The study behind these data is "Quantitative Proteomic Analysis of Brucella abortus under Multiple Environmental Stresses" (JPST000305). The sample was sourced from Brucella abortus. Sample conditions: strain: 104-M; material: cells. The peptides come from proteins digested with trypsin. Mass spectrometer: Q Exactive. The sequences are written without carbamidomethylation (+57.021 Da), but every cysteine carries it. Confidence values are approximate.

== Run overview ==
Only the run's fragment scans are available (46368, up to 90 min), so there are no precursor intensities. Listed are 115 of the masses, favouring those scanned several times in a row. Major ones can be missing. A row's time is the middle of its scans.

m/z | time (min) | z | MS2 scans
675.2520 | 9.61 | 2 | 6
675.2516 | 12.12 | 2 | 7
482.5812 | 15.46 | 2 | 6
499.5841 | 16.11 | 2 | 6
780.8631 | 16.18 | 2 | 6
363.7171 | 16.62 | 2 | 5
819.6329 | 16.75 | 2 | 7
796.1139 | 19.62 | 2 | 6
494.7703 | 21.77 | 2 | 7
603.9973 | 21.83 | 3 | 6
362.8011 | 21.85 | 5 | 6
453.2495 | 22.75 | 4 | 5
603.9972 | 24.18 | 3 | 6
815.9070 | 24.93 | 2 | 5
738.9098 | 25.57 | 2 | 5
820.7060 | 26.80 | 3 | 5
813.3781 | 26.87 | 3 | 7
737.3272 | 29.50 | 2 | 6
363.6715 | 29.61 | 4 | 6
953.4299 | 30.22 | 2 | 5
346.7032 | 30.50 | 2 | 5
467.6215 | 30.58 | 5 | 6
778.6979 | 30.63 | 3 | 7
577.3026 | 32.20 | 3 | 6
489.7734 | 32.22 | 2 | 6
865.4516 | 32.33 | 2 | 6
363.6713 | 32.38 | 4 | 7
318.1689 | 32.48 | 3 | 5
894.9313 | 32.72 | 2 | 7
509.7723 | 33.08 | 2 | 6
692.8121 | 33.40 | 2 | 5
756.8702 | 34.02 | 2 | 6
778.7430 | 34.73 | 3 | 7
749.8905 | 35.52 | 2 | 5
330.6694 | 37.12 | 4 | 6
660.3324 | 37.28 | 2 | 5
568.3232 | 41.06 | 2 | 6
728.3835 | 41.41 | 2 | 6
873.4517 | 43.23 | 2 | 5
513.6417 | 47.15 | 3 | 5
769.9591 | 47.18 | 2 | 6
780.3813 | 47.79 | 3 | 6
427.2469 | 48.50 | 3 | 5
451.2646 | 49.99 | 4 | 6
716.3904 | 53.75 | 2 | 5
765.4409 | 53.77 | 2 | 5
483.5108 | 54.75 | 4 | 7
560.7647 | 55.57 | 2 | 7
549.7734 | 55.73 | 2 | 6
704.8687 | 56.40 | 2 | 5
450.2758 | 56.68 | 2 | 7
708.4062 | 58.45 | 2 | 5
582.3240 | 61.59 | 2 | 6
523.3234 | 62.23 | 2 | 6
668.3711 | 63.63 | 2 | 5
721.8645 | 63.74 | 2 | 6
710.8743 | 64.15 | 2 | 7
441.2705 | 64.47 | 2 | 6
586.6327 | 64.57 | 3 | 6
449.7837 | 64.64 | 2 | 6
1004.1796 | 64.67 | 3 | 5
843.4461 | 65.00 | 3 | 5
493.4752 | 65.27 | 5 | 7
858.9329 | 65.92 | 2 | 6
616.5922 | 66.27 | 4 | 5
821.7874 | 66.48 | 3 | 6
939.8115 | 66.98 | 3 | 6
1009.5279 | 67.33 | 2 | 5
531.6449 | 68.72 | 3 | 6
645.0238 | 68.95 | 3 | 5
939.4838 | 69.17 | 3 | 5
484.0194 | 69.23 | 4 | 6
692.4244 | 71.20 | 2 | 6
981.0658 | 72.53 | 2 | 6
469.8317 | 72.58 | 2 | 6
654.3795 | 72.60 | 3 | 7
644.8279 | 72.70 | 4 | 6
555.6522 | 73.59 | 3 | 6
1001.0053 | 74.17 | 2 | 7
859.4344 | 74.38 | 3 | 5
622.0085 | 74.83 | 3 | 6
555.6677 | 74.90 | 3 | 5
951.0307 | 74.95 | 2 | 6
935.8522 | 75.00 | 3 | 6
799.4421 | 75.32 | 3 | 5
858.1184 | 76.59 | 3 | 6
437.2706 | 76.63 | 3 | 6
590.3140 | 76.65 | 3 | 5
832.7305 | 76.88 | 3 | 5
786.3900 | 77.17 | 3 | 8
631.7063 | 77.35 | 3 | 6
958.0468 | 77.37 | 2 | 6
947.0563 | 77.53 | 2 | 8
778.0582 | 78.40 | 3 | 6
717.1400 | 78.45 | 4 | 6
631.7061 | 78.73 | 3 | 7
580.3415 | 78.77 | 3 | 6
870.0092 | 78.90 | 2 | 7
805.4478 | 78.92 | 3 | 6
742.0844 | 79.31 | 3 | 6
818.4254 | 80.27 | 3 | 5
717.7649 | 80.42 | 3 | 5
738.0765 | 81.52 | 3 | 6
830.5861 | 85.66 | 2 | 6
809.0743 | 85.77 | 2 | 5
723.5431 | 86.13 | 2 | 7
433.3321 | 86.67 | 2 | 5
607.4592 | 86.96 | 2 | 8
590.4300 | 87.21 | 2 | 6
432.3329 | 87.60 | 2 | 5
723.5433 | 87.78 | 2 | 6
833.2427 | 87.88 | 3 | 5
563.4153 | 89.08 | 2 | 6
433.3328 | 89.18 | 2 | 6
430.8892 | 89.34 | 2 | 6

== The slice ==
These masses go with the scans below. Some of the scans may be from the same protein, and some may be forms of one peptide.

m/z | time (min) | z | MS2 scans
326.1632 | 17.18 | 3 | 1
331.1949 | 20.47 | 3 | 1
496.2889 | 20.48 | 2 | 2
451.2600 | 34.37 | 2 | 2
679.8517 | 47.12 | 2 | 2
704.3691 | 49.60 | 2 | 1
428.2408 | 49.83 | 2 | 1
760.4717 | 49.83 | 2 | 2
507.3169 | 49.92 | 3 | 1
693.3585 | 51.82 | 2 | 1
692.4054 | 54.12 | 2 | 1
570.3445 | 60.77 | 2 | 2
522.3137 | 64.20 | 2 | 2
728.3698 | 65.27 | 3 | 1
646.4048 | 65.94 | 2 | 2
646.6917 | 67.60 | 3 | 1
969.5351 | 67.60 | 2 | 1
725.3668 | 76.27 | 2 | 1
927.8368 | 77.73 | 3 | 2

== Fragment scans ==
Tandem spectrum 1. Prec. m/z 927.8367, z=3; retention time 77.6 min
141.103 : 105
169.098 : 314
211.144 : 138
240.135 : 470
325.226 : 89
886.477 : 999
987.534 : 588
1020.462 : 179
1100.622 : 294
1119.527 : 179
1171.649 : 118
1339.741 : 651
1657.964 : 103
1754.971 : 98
Possible peptides:
- YIVAAANDSDVPLLPAAITPGEMLALR, probability 90%
Protein: 2-dehydro-3-deoxy-phosphogluconate aldolase (BruAb2_0084, Q579Z9)
Fragment ions: 886.477 y8; 987.534 y9; 1100.622 y10; 1171.649 y11; 1339.741 y13; 1020.462 b10; 1119.527 b11; 141.103 int(PA-CO); 169.098 int(PA); 211.144 int(PL); 240.135 int(PAA)

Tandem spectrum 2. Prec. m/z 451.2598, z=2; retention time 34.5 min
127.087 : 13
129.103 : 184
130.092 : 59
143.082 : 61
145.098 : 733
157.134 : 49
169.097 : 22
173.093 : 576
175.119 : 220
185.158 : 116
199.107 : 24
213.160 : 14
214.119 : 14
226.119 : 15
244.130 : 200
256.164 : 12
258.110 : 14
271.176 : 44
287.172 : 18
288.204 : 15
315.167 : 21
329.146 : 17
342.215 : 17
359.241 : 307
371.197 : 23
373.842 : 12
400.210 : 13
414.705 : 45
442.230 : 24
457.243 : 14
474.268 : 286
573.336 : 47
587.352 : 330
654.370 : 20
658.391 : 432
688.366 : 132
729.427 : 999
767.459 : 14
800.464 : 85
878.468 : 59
Possible peptides:
- TAAALDAIR, probability 99%
Protein: 2-dehydro-3-deoxy-phosphogluconate aldolase (BruAb2_0084, Q579Z9)
Fragment ions: 175.119 y1; 288.204 y2; 359.241 y3; 474.268 y4; 587.352 y5; 658.391 y6; 729.427 y7; 800.464 y8; 173.093 b2; 244.130 b3; 315.167 b4; 271.176 y2-NH3; 342.215 y3-NH3; 457.243 y4-NH3; 226.119 b3-H2O; 145.098 a2; 287.172 a4; 143.082 int(AA); 214.119 int(AAA); 256.164 int(AAL)

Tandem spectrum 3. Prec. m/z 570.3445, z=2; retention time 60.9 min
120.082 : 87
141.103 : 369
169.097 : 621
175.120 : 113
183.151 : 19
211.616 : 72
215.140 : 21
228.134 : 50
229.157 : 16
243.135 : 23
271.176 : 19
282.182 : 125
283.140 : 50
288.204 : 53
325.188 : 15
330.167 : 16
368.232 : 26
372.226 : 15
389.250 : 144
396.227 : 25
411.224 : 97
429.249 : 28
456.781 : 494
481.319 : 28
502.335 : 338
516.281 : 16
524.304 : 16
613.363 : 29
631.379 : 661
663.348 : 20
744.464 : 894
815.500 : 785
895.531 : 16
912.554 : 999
Possible peptides:
- GGLPAIEITLR, probability 99%
Protein: 2-dehydro-3-deoxy-phosphogluconate aldolase (BruAb2_0084, Q579Z9)
Fragment ions: 175.120 y1; 288.204 y2; 389.250 y3; 502.335 y4; 631.379 y5; 744.464 y6; 815.500 y7; 912.554 y8; 456.781 y8 2+; 228.134 b3; 325.188 b4; 396.227 b5; 271.176 y2-NH3; 372.226 y3-NH3; 613.363 y5-H2O; 895.531 y8-NH3; 368.232 a5; 141.103 int(PA-CO); 169.097 int(PA); 215.140 int(IT); 243.135 int(IE); 282.182 int(LPA); 411.224 int(PAIE)

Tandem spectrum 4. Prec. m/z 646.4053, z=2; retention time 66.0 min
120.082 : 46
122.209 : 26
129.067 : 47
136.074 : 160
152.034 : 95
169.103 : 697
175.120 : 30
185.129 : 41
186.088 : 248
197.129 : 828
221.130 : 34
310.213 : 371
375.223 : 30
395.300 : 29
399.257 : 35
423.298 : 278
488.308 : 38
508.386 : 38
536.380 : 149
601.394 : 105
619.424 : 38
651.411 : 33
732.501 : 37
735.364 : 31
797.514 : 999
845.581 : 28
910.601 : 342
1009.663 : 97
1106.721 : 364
Possible peptides:
- GQPVIPVLLIDK, probability 99%
Protein: 2-dehydro-3-deoxy-phosphogluconate aldolase (BruAb2_0084, Q579Z9)
Fragment ions: 375.223 y3; 488.308 y4; 601.394 y5; 797.514 y7; 399.257 y7 2+; 910.601 y8; 1009.663 y9; 1106.721 y10; 186.088 b2; 197.129 int(PV); 310.213 int(PVI); 423.298 int(IPVL); 536.380 int(PVLLI); 651.411 int(PVLLID)

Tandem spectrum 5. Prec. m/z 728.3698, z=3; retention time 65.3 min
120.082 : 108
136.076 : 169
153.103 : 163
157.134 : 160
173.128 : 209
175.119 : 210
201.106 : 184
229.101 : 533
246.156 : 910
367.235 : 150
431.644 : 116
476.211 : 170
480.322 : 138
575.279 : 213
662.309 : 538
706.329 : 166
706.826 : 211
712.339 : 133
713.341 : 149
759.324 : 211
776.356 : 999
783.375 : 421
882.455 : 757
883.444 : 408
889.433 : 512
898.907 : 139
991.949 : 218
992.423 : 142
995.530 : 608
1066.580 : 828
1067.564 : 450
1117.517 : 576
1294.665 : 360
Possible peptides:
- ALDFGAHAVIAPMINSVDDAR, probability 99%
Protein: Hydroxyacid aldolase, hypothetical (BruAb1_0857, Q57DR1)
Fragment ions: 175.119 y1; 246.156 y2; 476.211 y4; 662.309 y6; 776.356 y7; 889.433 y8; 1117.517 y10; 575.279 b6; 712.339 b7; 783.375 b8; 882.455 b9; 995.530 b10; 1066.580 b11; 1294.665 b13; 759.324 y7-NH3; 157.134 a2; 201.106 int(PM-CO); 229.101 int(PM); 120.082 F immonium

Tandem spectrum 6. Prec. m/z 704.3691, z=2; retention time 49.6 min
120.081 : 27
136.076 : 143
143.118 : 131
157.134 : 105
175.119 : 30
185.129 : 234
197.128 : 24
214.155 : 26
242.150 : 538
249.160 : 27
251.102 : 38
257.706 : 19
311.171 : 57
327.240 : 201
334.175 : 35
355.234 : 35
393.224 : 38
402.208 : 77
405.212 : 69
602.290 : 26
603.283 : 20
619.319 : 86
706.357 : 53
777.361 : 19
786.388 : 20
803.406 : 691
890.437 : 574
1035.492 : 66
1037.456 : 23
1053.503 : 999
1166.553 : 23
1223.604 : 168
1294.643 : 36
Possible peptides:
- IAGIYSPSPEFAR, probability 99%
Protein: Hydroxyacid aldolase, hypothetical (BruAb1_0857, Q57DR1)
Fragment ions: 175.119 y1; 393.224 y3; 619.319 y5; 706.357 y6; 803.406 y7; 402.208 y7 2+; 890.437 y8; 1053.503 y9; 1223.604 y11; 1294.643 y12; 185.129 b2; 242.150 b3; 355.234 b4; 602.290 y5-NH3; 1035.492 y9-H2O; 157.134 a2; 214.155 a3; 327.240 a4; 251.102 int(YS); 334.175 int(GIY); 405.212 int(AGIY); 120.081 F immonium; 136.076 Y immonium

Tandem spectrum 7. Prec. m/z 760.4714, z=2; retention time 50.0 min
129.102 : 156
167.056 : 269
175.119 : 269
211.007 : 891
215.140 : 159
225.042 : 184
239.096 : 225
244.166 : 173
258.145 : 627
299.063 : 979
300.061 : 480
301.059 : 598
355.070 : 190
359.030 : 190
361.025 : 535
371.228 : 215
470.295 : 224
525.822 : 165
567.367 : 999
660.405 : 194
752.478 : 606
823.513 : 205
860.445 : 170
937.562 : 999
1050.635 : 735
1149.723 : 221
Possible peptides:
- SLGLVLNAGKPPVVR, probability 99%
Protein: Hydroxyacid aldolase, hypothetical (BruAb1_0857, Q57DR1)
Fragment ions: 175.119 y1; 567.367 y5; 752.478 y7; 823.513 y8; 937.562 y9; 1149.723 y11; 660.405 y13 2+; 258.145 b3; 371.228 b4; 470.295 b5; 1050.635 b11; 525.822 b11 2+

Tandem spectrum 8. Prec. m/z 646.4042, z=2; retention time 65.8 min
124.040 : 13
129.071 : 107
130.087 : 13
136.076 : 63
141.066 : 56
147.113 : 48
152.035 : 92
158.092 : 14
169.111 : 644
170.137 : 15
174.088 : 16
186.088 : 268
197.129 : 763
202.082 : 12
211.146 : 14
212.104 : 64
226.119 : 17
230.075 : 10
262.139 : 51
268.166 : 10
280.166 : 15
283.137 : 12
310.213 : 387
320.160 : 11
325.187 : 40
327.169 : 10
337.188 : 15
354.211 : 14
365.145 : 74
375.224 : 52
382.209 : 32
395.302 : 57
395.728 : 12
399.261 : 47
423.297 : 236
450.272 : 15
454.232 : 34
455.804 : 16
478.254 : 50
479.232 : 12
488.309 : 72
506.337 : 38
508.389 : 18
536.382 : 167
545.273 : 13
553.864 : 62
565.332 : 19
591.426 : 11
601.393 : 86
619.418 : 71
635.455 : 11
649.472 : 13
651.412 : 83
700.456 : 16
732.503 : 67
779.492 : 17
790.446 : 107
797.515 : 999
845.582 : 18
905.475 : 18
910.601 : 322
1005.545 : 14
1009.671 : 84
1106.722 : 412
Same precursor as scan 4 and at about the same time. The peaks in common include that scan's y3, y4, y5, y7, y7 2+, y8, y9 and y10.
Possible peptides:
- GQPVIPVLLIDK, probability 99%
Protein: 2-dehydro-3-deoxy-phosphogluconate aldolase (BruAb2_0084, Q579Z9)
Fragment ions: 147.113 y1; 262.139 y2; 375.224 y3; 488.309 y4; 601.393 y5; 700.456 y6; 797.515 y7; 399.261 y7 2+; 910.601 y8; 455.804 y8 2+; 1009.671 y9; 1106.722 y10; 553.864 y10 2+; 186.088 b2; 283.137 b3; 382.209 b4; 130.087 y1-NH3; 158.092 a2; 197.129 int(PV); 211.146 int(IP); 226.119 int(QP); 310.213 int(PVI); 325.187 int(QPV); 423.297 int(IPVL); 506.337 int(PVIPV); 536.382 int(PVLLI); 619.418 int(PVIPVL); 651.412 int(PVLLID)

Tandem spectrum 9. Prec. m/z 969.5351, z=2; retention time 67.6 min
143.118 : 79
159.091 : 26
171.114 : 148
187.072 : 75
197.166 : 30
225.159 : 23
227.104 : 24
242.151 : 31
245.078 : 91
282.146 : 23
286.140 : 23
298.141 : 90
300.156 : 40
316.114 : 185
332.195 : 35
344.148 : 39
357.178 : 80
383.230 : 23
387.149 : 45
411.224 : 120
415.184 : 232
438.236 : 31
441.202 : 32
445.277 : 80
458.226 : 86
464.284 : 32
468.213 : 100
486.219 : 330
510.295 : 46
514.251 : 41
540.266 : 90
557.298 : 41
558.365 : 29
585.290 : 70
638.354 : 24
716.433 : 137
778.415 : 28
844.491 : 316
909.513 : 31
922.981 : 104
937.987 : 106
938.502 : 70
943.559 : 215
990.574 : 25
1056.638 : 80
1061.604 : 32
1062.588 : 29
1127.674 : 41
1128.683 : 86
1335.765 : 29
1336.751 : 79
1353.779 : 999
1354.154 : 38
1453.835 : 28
Possible peptides:
- AVADEVPEAIVGAGTILNAK, probability 99%
Protein: 2-dehydro-3-deoxy-phosphogluconate aldolase (BruAb2_0084, Q579Z9)
Fragment ions: 332.195 y3; 445.277 y4; 558.365 y5; 716.433 y7; 844.491 y9; 943.559 y10; 1056.638 y11; 1127.674 y12; 1353.779 y14; 171.114 b2; 242.151 b3; 357.178 b4; 486.219 b5; 585.290 b6; 1335.765 y14-H2O; 1336.751 y14-NH3; 468.213 b5-H2O; 143.118 a2; 458.226 a5; 557.298 a6; 187.072 int(AD); 227.104 int(PE); 245.078 int(DE); 286.140 int(VAD); 298.141 int(PEA); 316.114 int(ADE); 344.148 int(DEV); 411.224 int(PEAI); 415.184 int(VADE); 441.202 int(DEVP); 510.295 int(PEAIV)

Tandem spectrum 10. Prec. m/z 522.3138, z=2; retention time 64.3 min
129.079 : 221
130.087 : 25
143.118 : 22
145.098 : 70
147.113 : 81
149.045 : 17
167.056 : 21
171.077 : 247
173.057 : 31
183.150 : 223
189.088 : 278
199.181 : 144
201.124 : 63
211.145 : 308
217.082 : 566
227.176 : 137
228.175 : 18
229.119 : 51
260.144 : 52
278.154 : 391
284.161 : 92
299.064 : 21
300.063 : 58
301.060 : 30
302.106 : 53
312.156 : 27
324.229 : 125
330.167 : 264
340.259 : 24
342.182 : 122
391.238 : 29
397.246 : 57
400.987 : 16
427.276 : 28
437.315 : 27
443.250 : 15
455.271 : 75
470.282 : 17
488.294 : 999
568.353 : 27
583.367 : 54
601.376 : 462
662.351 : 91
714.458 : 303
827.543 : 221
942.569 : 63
Possible peptides:
- TDLLLPIMK, probability 99%
Protein: 2-dehydro-3-deoxy-phosphogluconate aldolase (BruAb2_0084, Q579Z9)
Fragment ions: 147.113 y1; 278.154 y2; 391.238 y3; 488.294 y4; 601.376 y5; 714.458 y6; 827.543 y7; 942.569 y8; 217.082 b2; 330.167 b3; 443.250 b4; 130.087 y1-NH3; 260.144 y2-H2O; 470.282 y4-H2O; 312.156 b3-H2O; 189.088 a2; 183.150 int(LP-CO); 199.181 int(LL-CO); 201.124 int(DL-CO); 211.145 int(LP); 227.176 int(LL); 229.119 int(DL); 324.229 int(LLP); 340.259 int(LLL); 437.315 int(LLLP); 455.271 int(LPIM)

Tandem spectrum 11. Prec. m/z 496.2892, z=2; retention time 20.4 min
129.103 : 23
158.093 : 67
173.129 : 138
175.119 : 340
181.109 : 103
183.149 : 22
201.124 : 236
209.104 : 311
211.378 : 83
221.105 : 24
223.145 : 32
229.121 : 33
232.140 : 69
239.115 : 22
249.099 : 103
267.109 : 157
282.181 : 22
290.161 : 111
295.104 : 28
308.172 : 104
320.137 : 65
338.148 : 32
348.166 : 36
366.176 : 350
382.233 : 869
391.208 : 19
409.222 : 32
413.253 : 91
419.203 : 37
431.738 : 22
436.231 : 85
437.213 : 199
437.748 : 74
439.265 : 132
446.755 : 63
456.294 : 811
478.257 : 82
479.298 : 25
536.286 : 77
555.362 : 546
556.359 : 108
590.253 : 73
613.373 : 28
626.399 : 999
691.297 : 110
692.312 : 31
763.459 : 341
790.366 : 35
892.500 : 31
Possible peptides:
- VEHAVPLAR, probability 99%
Protein: 2-dehydro-3-deoxy-phosphogluconate aldolase (BruAb2_0084, Q579Z9)
Fragment ions: 175.119 y1; 456.294 y4; 555.362 y5; 626.399 y6; 763.459 y7; 382.233 y7 2+; 892.500 y8; 446.755 y8 2+; 229.121 b2; 366.176 b3; 437.213 b4; 536.286 b5; 158.093 y1-NH3; 439.265 y4-NH3; 437.748 y8-H2O 2+; 348.166 b3-H2O; 419.203 b4-H2O; 201.124 a2; 409.222 a4; 181.109 int(HA-CO); 209.104 int(HA); 239.115 int(EH-CO); 249.099 int(EH-H2O); 267.109 int(EH); 282.181 int(PLA); 308.172 int(HAV); 320.137 int(EHA-H2O); 338.148 int(EHA)

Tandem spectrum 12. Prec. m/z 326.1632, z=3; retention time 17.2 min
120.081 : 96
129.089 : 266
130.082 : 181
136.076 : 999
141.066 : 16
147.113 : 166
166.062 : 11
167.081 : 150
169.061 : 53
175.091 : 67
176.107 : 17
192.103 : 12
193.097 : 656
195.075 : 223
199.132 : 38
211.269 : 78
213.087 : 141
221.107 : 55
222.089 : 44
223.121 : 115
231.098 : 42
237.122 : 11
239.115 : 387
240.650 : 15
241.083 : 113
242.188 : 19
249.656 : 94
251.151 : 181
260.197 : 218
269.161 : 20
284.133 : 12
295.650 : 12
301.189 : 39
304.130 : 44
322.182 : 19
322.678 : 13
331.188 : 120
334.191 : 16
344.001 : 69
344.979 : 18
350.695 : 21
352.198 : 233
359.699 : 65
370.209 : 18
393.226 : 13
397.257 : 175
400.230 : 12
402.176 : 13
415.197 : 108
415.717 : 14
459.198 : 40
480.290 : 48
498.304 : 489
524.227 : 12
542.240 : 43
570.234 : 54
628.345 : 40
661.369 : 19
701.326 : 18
Possible peptides:
- EEGYTHLK, probability 99%
Protein: 2-dehydro-3-deoxy-phosphogluconate aldolase (BruAb2_0084, Q579Z9)
Fragment ions: 147.113 y1; 260.197 y2; 397.257 y3; 199.132 y3 2+; 498.304 y4; 249.656 y4 2+; 661.369 y5; 331.188 y5 2+; 359.699 y6 2+; 242.188 y2-H2O; 480.290 y4-H2O; 240.650 y4-H2O 2+; 322.182 y5-H2O 2+; 322.678 y5-NH3 2+; 350.695 y6-H2O 2+; 241.083 b2-H2O; 231.098 a2; 239.115 int(TH); 251.151 int(HL); 334.191 int(THL-H2O); 352.198 int(THL); 402.176 int(YTH); 459.198 int(GYTH); 136.076 Y immonium

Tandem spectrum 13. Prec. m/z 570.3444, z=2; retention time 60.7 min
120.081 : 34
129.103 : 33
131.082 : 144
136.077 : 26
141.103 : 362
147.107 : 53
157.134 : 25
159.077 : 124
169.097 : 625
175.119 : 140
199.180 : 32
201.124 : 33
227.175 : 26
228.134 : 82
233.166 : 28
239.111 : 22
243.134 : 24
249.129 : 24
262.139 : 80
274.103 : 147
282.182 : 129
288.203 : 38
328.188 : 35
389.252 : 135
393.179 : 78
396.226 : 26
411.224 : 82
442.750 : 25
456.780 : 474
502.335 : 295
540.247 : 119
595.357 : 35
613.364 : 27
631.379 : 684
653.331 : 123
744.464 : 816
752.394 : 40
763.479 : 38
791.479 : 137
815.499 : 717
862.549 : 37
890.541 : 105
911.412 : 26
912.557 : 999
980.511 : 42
Same precursor as scan 3 and at about the same time. The peaks in common include scan 3's y2, y3, y4, y5, y6, y7, y8 and y8 2+.
Possible peptides:
- GGLPAIEITLR, probability 99%
Protein: 2-dehydro-3-deoxy-phosphogluconate aldolase (BruAb2_0084, Q579Z9)
Fragment ions: 175.119 y1; 288.203 y2; 389.252 y3; 502.335 y4; 631.379 y5; 744.464 y6; 815.499 y7; 912.557 y8; 456.780 y8 2+; 228.134 b3; 396.226 b5; 613.364 y5-H2O; 141.103 int(PA-CO); 169.097 int(PA); 243.134 int(IE); 282.182 int(LPA); 411.224 int(PAIE)

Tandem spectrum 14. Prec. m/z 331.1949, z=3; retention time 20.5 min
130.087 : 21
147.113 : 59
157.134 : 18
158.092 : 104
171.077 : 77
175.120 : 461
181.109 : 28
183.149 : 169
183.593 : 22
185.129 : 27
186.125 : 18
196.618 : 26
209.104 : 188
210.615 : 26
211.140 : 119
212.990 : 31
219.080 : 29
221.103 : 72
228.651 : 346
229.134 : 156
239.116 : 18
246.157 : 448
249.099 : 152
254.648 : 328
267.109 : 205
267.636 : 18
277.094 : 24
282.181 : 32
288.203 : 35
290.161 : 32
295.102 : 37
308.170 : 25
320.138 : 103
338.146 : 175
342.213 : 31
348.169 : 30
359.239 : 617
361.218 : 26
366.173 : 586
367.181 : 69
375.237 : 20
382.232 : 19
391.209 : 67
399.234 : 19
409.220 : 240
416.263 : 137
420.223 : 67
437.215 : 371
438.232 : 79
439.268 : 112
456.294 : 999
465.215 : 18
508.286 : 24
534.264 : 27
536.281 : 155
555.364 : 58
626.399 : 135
Same neutral mass as scan 11, in a different charge state and at about the same time. Shared peaks include scan 11's b3, b4, b5, y1, y4, y5, y6 and y7 2+.
Possible peptides:
- VEHAVPLAR, probability 99%
Protein: 2-dehydro-3-deoxy-phosphogluconate aldolase (BruAb2_0084, Q579Z9)
Fragment ions: 175.120 y1; 246.157 y2; 359.239 y3; 456.294 y4; 228.651 y4 2+; 555.364 y5; 626.399 y6; 382.232 y7 2+; 366.173 b3; 183.593 b3 2+; 437.215 b4; 536.281 b5; 158.092 y1-NH3; 342.213 y3-NH3; 439.268 y4-NH3; 348.169 b3-H2O; 308.170 b6-H2O 2+; 409.220 a4; 508.286 a5; 157.134 int(LA-CO); 181.109 int(HA-CO); 185.129 int(LA); 209.104 int(HA); 239.116 int(EH-CO); 249.099 int(EH-H2O); 267.109 int(EH); 282.181 int(PLA); 320.138 int(EHA-H2O); 338.146 int(EHA)

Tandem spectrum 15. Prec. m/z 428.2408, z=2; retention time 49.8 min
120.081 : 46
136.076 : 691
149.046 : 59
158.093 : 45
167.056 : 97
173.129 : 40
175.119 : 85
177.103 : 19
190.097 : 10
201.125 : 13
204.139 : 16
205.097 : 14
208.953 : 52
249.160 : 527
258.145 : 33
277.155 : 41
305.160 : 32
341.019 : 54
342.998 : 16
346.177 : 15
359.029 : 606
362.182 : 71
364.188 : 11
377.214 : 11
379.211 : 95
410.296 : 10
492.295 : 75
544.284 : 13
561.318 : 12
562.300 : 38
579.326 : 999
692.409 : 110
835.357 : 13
Possible peptides:
- YISLGFR, probability 99%
Protein: Hydroxyacid aldolase, hypothetical (BruAb1_0857, Q57DR1)
Fragment ions: 175.119 y1; 379.211 y3; 492.295 y4; 579.326 y5; 692.409 y6; 277.155 b2; 364.188 b3; 158.093 y1-NH3; 305.160 y2-NH3; 362.182 y3-NH3; 561.318 y5-H2O; 562.300 y5-NH3; 346.177 b3-H2O; 249.160 a2; 173.129 int(IS-CO); 177.103 int(GF-CO); 201.125 int(IS); 205.097 int(GF); 258.145 int(SLG); 120.081 F immonium; 136.076 Y immonium

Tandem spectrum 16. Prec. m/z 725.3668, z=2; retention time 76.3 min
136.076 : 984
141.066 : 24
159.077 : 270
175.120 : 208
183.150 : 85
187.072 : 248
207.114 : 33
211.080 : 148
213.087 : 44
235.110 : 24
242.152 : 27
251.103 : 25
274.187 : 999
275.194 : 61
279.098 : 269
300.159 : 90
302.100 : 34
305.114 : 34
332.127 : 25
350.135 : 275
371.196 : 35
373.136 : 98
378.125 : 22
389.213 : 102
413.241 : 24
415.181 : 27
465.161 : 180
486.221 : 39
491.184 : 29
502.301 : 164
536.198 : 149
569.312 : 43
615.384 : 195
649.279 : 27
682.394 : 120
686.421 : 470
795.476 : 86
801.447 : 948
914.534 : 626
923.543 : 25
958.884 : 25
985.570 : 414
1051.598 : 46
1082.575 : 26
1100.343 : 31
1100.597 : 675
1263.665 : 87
Possible peptides:
- DAYDALDAILDVR, probability 99%
Protein: Hydroxyacid aldolase, hypothetical (BruAb1_0857, Q57DR1)
Fragment ions: 175.120 y1; 274.187 y2; 389.213 y3; 502.301 y4; 615.384 y5; 686.421 y6; 801.447 y7; 914.534 y8; 985.570 y9; 1100.597 y10; 1263.665 y11; 187.072 b2; 350.135 b3; 465.161 b4; 536.198 b5; 649.279 b6; 1082.575 y10-H2O; 332.127 b3-H2O; 159.077 a2; 207.114 int(AY-CO); 235.110 int(AY); 251.103 int(YD-CO); 279.098 int(YD); 300.159 int(DAL); 371.196 int(ALDA); 413.241 int(LDAI); 415.181 int(DALD); 136.076 Y immonium

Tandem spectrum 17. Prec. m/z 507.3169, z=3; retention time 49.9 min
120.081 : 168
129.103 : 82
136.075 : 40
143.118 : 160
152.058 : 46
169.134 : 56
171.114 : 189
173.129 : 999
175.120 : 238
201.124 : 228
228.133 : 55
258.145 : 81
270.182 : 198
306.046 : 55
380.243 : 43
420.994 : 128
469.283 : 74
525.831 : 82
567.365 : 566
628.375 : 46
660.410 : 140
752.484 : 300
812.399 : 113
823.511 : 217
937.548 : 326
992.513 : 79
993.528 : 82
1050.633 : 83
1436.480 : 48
Same neutral mass as scan 7, at another charge and at about the same time. The peaks in common include that scan's b3, b11, y1, y5, y7, y8, y9 and y13 2+.
Possible peptides:
- SLGLVLNAGKPPVVR, probability 99%
Protein: Hydroxyacid aldolase, hypothetical (BruAb1_0857, Q57DR1)
Fragment ions: 175.120 y1; 567.365 y5; 752.484 y7; 823.511 y8; 937.548 y9; 469.283 y9 2+; 525.831 y10 2+; 660.410 y13 2+; 201.124 b2; 258.145 b3; 1050.633 b11; 173.129 a2; 143.118 int(LG-CO); 171.114 int(LG); 228.133 int(LN); 270.182 int(GLV)

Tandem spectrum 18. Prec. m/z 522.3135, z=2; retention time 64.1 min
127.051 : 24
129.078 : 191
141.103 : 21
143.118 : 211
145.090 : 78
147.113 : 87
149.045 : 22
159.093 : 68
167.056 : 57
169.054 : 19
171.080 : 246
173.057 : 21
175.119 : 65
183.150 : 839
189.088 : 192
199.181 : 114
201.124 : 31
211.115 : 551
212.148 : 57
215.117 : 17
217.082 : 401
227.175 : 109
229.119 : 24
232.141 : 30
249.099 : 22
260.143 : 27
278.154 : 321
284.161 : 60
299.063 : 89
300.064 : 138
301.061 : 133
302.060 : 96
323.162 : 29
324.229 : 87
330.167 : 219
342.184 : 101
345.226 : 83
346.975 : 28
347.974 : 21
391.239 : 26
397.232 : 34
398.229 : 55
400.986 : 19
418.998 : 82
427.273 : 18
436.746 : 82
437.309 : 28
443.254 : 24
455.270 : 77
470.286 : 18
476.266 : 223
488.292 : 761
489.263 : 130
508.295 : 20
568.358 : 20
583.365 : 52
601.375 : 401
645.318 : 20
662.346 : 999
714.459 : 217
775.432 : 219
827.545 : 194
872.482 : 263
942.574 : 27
Same precursor as scan 10 and at about the same time. Shared peaks include that scan's y1, y2, y3, y4, y5, y6, y7 and y8.
Possible peptides:
- TDLLLPIMK, probability 99%
Protein: 2-dehydro-3-deoxy-phosphogluconate aldolase (BruAb2_0084, Q579Z9)
Fragment ions: 147.113 y1; 278.154 y2; 391.239 y3; 488.292 y4; 601.375 y5; 714.459 y6; 827.545 y7; 942.574 y8; 217.082 b2; 330.167 b3; 443.254 b4; 260.143 y2-H2O; 189.088 a2; 324.229 int(LLP); 342.184 int(PIM); 455.270 int(LPIM)
Looks chimeric with: GIPIWMIGR, 2+, precursor 521.80. Ions: 175.119 y1; 232.141 y2; 345.226 y3; 476.266 y4; 662.346 y5; 775.432 y6; 872.482 y7

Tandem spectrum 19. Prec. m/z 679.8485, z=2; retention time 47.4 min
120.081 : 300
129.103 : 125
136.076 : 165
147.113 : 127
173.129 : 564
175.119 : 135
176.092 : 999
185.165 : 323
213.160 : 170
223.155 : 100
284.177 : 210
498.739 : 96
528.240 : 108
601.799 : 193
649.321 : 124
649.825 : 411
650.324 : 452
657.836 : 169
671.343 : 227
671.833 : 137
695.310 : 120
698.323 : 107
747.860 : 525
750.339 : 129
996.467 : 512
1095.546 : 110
Possible peptides: no reliable match

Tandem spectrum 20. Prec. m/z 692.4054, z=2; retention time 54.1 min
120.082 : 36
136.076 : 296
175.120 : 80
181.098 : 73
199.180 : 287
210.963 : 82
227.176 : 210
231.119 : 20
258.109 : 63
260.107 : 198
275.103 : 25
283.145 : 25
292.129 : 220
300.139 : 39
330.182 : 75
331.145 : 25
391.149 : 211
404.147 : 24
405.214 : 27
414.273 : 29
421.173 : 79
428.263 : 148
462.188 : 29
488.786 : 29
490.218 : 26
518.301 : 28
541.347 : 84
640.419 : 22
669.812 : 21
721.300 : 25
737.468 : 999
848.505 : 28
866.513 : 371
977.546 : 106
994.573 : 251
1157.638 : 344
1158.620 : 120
Possible peptides: unassigned

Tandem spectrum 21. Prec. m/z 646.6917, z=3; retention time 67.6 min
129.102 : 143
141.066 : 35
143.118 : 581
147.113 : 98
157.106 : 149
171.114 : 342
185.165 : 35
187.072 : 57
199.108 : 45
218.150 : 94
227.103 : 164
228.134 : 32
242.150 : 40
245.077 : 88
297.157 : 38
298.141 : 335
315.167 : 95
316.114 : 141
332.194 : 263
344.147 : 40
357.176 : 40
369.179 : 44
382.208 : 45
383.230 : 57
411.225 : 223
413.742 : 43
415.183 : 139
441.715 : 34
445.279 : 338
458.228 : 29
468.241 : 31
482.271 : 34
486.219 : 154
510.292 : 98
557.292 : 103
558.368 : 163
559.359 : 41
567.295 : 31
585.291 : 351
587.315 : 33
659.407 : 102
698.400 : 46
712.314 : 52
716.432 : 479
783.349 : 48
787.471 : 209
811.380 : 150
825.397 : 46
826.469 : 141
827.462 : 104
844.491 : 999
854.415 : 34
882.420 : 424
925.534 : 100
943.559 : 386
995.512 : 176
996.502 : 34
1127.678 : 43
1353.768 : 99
Same neutral mass as scan 9, in a different charge state and at about the same time. Shared peaks include scan 9's y3, y4, y5, y7, y9, y10, y12 and y14.
Possible peptides:
- AVADEVPEAIVGAGTILNAK, probability 99%
Protein: 2-dehydro-3-deoxy-phosphogluconate aldolase (BruAb2_0084, Q579Z9)
Fragment ions: 147.113 y1; 218.150 y2; 332.194 y3; 445.279 y4; 558.368 y5; 659.407 y6; 716.432 y7; 787.471 y8; 844.491 y9; 943.559 y10; 1127.678 y12; 1353.768 y14; 171.114 b2; 242.150 b3; 357.176 b4; 486.219 b5; 585.291 b6; 811.380 b8; 882.420 b9; 995.512 b10; 129.102 y1-H2O; 315.167 y3-NH3; 826.469 y9-H2O; 827.462 y9-NH3; 413.742 y9-H2O 2+; 925.534 y10-H2O; 143.118 a2; 458.228 a5; 557.292 a6; 187.072 int(AD); 199.108 int(PE-CO); 227.103 int(PE); 228.134 int(LN); 245.077 int(DE); 298.141 int(PEA); 316.114 int(ADE); 344.147 int(DEV); 411.225 int(PEAI); 415.183 int(VADE); 510.292 int(PEAIV)

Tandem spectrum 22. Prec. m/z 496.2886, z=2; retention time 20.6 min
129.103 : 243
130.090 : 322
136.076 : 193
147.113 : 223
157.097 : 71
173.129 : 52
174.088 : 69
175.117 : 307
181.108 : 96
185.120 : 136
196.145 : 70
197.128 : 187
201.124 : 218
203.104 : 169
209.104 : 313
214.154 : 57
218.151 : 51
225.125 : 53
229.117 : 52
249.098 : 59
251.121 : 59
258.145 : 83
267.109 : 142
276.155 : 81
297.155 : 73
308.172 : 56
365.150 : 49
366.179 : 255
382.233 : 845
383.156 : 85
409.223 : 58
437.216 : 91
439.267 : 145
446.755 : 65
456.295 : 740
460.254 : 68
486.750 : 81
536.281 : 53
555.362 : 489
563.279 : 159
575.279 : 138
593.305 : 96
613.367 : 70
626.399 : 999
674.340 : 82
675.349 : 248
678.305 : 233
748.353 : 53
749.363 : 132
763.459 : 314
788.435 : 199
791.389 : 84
The same neutral mass as scan 14, in a different charge state and at about the same time. The peaks in common include scan 14's b3, b4, b5, y1, y4, y5, y6 and y7 2+.
Possible peptides:
- VEHAVPLAR, probability 99%
Protein: 2-dehydro-3-deoxy-phosphogluconate aldolase (BruAb2_0084, Q579Z9)
Fragment ions: 175.117 y1; 456.295 y4; 555.362 y5; 626.399 y6; 763.459 y7; 382.233 y7 2+; 446.755 y8 2+; 229.117 b2; 366.179 b3; 437.216 b4; 536.281 b5; 439.267 y4-NH3; 201.124 a2; 409.223 a4; 181.108 int(HA-CO); 197.128 int(VP); 209.104 int(HA); 249.098 int(EH-H2O); 267.109 int(EH); 308.172 int(HAV)

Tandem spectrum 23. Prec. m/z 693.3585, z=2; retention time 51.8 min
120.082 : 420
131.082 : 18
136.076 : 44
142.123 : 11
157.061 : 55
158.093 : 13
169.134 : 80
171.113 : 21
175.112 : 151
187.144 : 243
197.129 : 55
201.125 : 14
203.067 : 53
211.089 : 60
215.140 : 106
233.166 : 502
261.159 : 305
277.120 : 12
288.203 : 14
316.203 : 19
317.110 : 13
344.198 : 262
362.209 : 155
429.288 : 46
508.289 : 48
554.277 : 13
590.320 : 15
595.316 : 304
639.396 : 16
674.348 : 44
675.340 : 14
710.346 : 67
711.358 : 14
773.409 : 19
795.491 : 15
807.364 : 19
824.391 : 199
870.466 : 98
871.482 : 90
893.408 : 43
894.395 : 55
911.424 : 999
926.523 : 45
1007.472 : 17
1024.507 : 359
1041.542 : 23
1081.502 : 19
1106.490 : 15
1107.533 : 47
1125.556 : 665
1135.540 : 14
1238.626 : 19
Possible peptides:
- FLTISNDSGYIR, probability 99%
Protein: Hydroxyacid aldolase, hypothetical (BruAb1_0857, Q57DR1)
Fragment ions: 288.203 y2; 508.289 y4; 595.316 y5; 710.346 y6; 824.391 y7; 911.424 y8; 1024.507 y9; 1125.556 y10; 261.159 b2; 362.209 b3; 158.093 y1-NH3; 807.364 y7-NH3; 893.408 y8-H2O; 894.395 y8-NH3; 1007.472 y9-NH3; 1107.533 y10-H2O; 554.277 y10-H2O 2+; 344.198 b3-H2O; 233.166 a2; 187.144 int(LT-CO); 197.129 int(LT-H2O); 201.125 int(IS); 203.067 int(DS); 215.140 int(LT); 317.110 int(SND); 120.082 F immonium; 136.076 Y immonium

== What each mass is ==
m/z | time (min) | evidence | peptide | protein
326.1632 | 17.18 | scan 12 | EEGYTHLK | 2-dehydro-3-deoxy-phosphogluconate aldolase (Q579Z9)
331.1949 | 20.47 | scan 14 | VEHAVPLAR | 2-dehydro-3-deoxy-phosphogluconate aldolase (Q579Z9)
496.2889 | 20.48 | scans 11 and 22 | VEHAVPLAR | 2-dehydro-3-deoxy-phosphogluconate aldolase (Q579Z9)
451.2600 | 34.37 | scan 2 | TAAALDAIR | 2-dehydro-3-deoxy-phosphogluconate aldolase (Q579Z9)
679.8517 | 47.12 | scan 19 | not assigned | -
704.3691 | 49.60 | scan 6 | IAGIYSPSPEFAR | Hydroxyacid aldolase, hypothetical (Q57DR1)
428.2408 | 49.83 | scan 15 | YISLGFR | Hydroxyacid aldolase, hypothetical (Q57DR1)
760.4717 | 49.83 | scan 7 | SLGLVLNAGKPPVVR | Hydroxyacid aldolase, hypothetical (Q57DR1)
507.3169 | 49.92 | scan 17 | SLGLVLNAGKPPVVR | Hydroxyacid aldolase, hypothetical (Q57DR1)
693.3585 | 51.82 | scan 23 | FLTISNDSGYIR | Hydroxyacid aldolase, hypothetical (Q57DR1)
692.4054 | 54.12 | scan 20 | not assigned | -
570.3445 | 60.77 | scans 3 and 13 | GGLPAIEITLR | 2-dehydro-3-deoxy-phosphogluconate aldolase (Q579Z9)
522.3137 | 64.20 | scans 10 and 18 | TDLLLPIMK | 2-dehydro-3-deoxy-phosphogluconate aldolase (Q579Z9)
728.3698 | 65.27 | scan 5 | ALDFGAHAVIAPMINSVDDAR | Hydroxyacid aldolase, hypothetical (Q57DR1)
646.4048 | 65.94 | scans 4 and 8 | GQPVIPVLLIDK | 2-dehydro-3-deoxy-phosphogluconate aldolase (Q579Z9)
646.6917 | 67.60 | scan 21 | AVADEVPEAIVGAGTILNAK | 2-dehydro-3-deoxy-phosphogluconate aldolase (Q579Z9)
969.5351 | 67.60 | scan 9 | AVADEVPEAIVGAGTILNAK | 2-dehydro-3-deoxy-phosphogluconate aldolase (Q579Z9)
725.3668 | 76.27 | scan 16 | DAYDALDAILDVR | Hydroxyacid aldolase, hypothetical (Q57DR1)
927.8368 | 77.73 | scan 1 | YIVAAANDSDVPLLPAAITPGEMLALR | 2-dehydro-3-deoxy-phosphogluconate aldolase (Q579Z9)

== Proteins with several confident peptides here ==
- Scans 1, 2, 3, 4, 8, 9, 10, 11, 12, 13, 14, 18, 21 and 22: 8 peptides of 2-dehydro-3-deoxy-phosphogluconate aldolase (BruAb2_0084, Q579Z9). These scans cover residues 5-34, 39-78 and 99-133 of its 212 residues.
- Scans 5, 6, 7, 15, 16, 17 and 23: 6 peptides of Hydroxyacid aldolase, hypothetical (BruAb1_0857, Q57DR1). These scans cover residues 56-70, 82-102, 153-165, 211-223 and 225-243 of its 255 residues.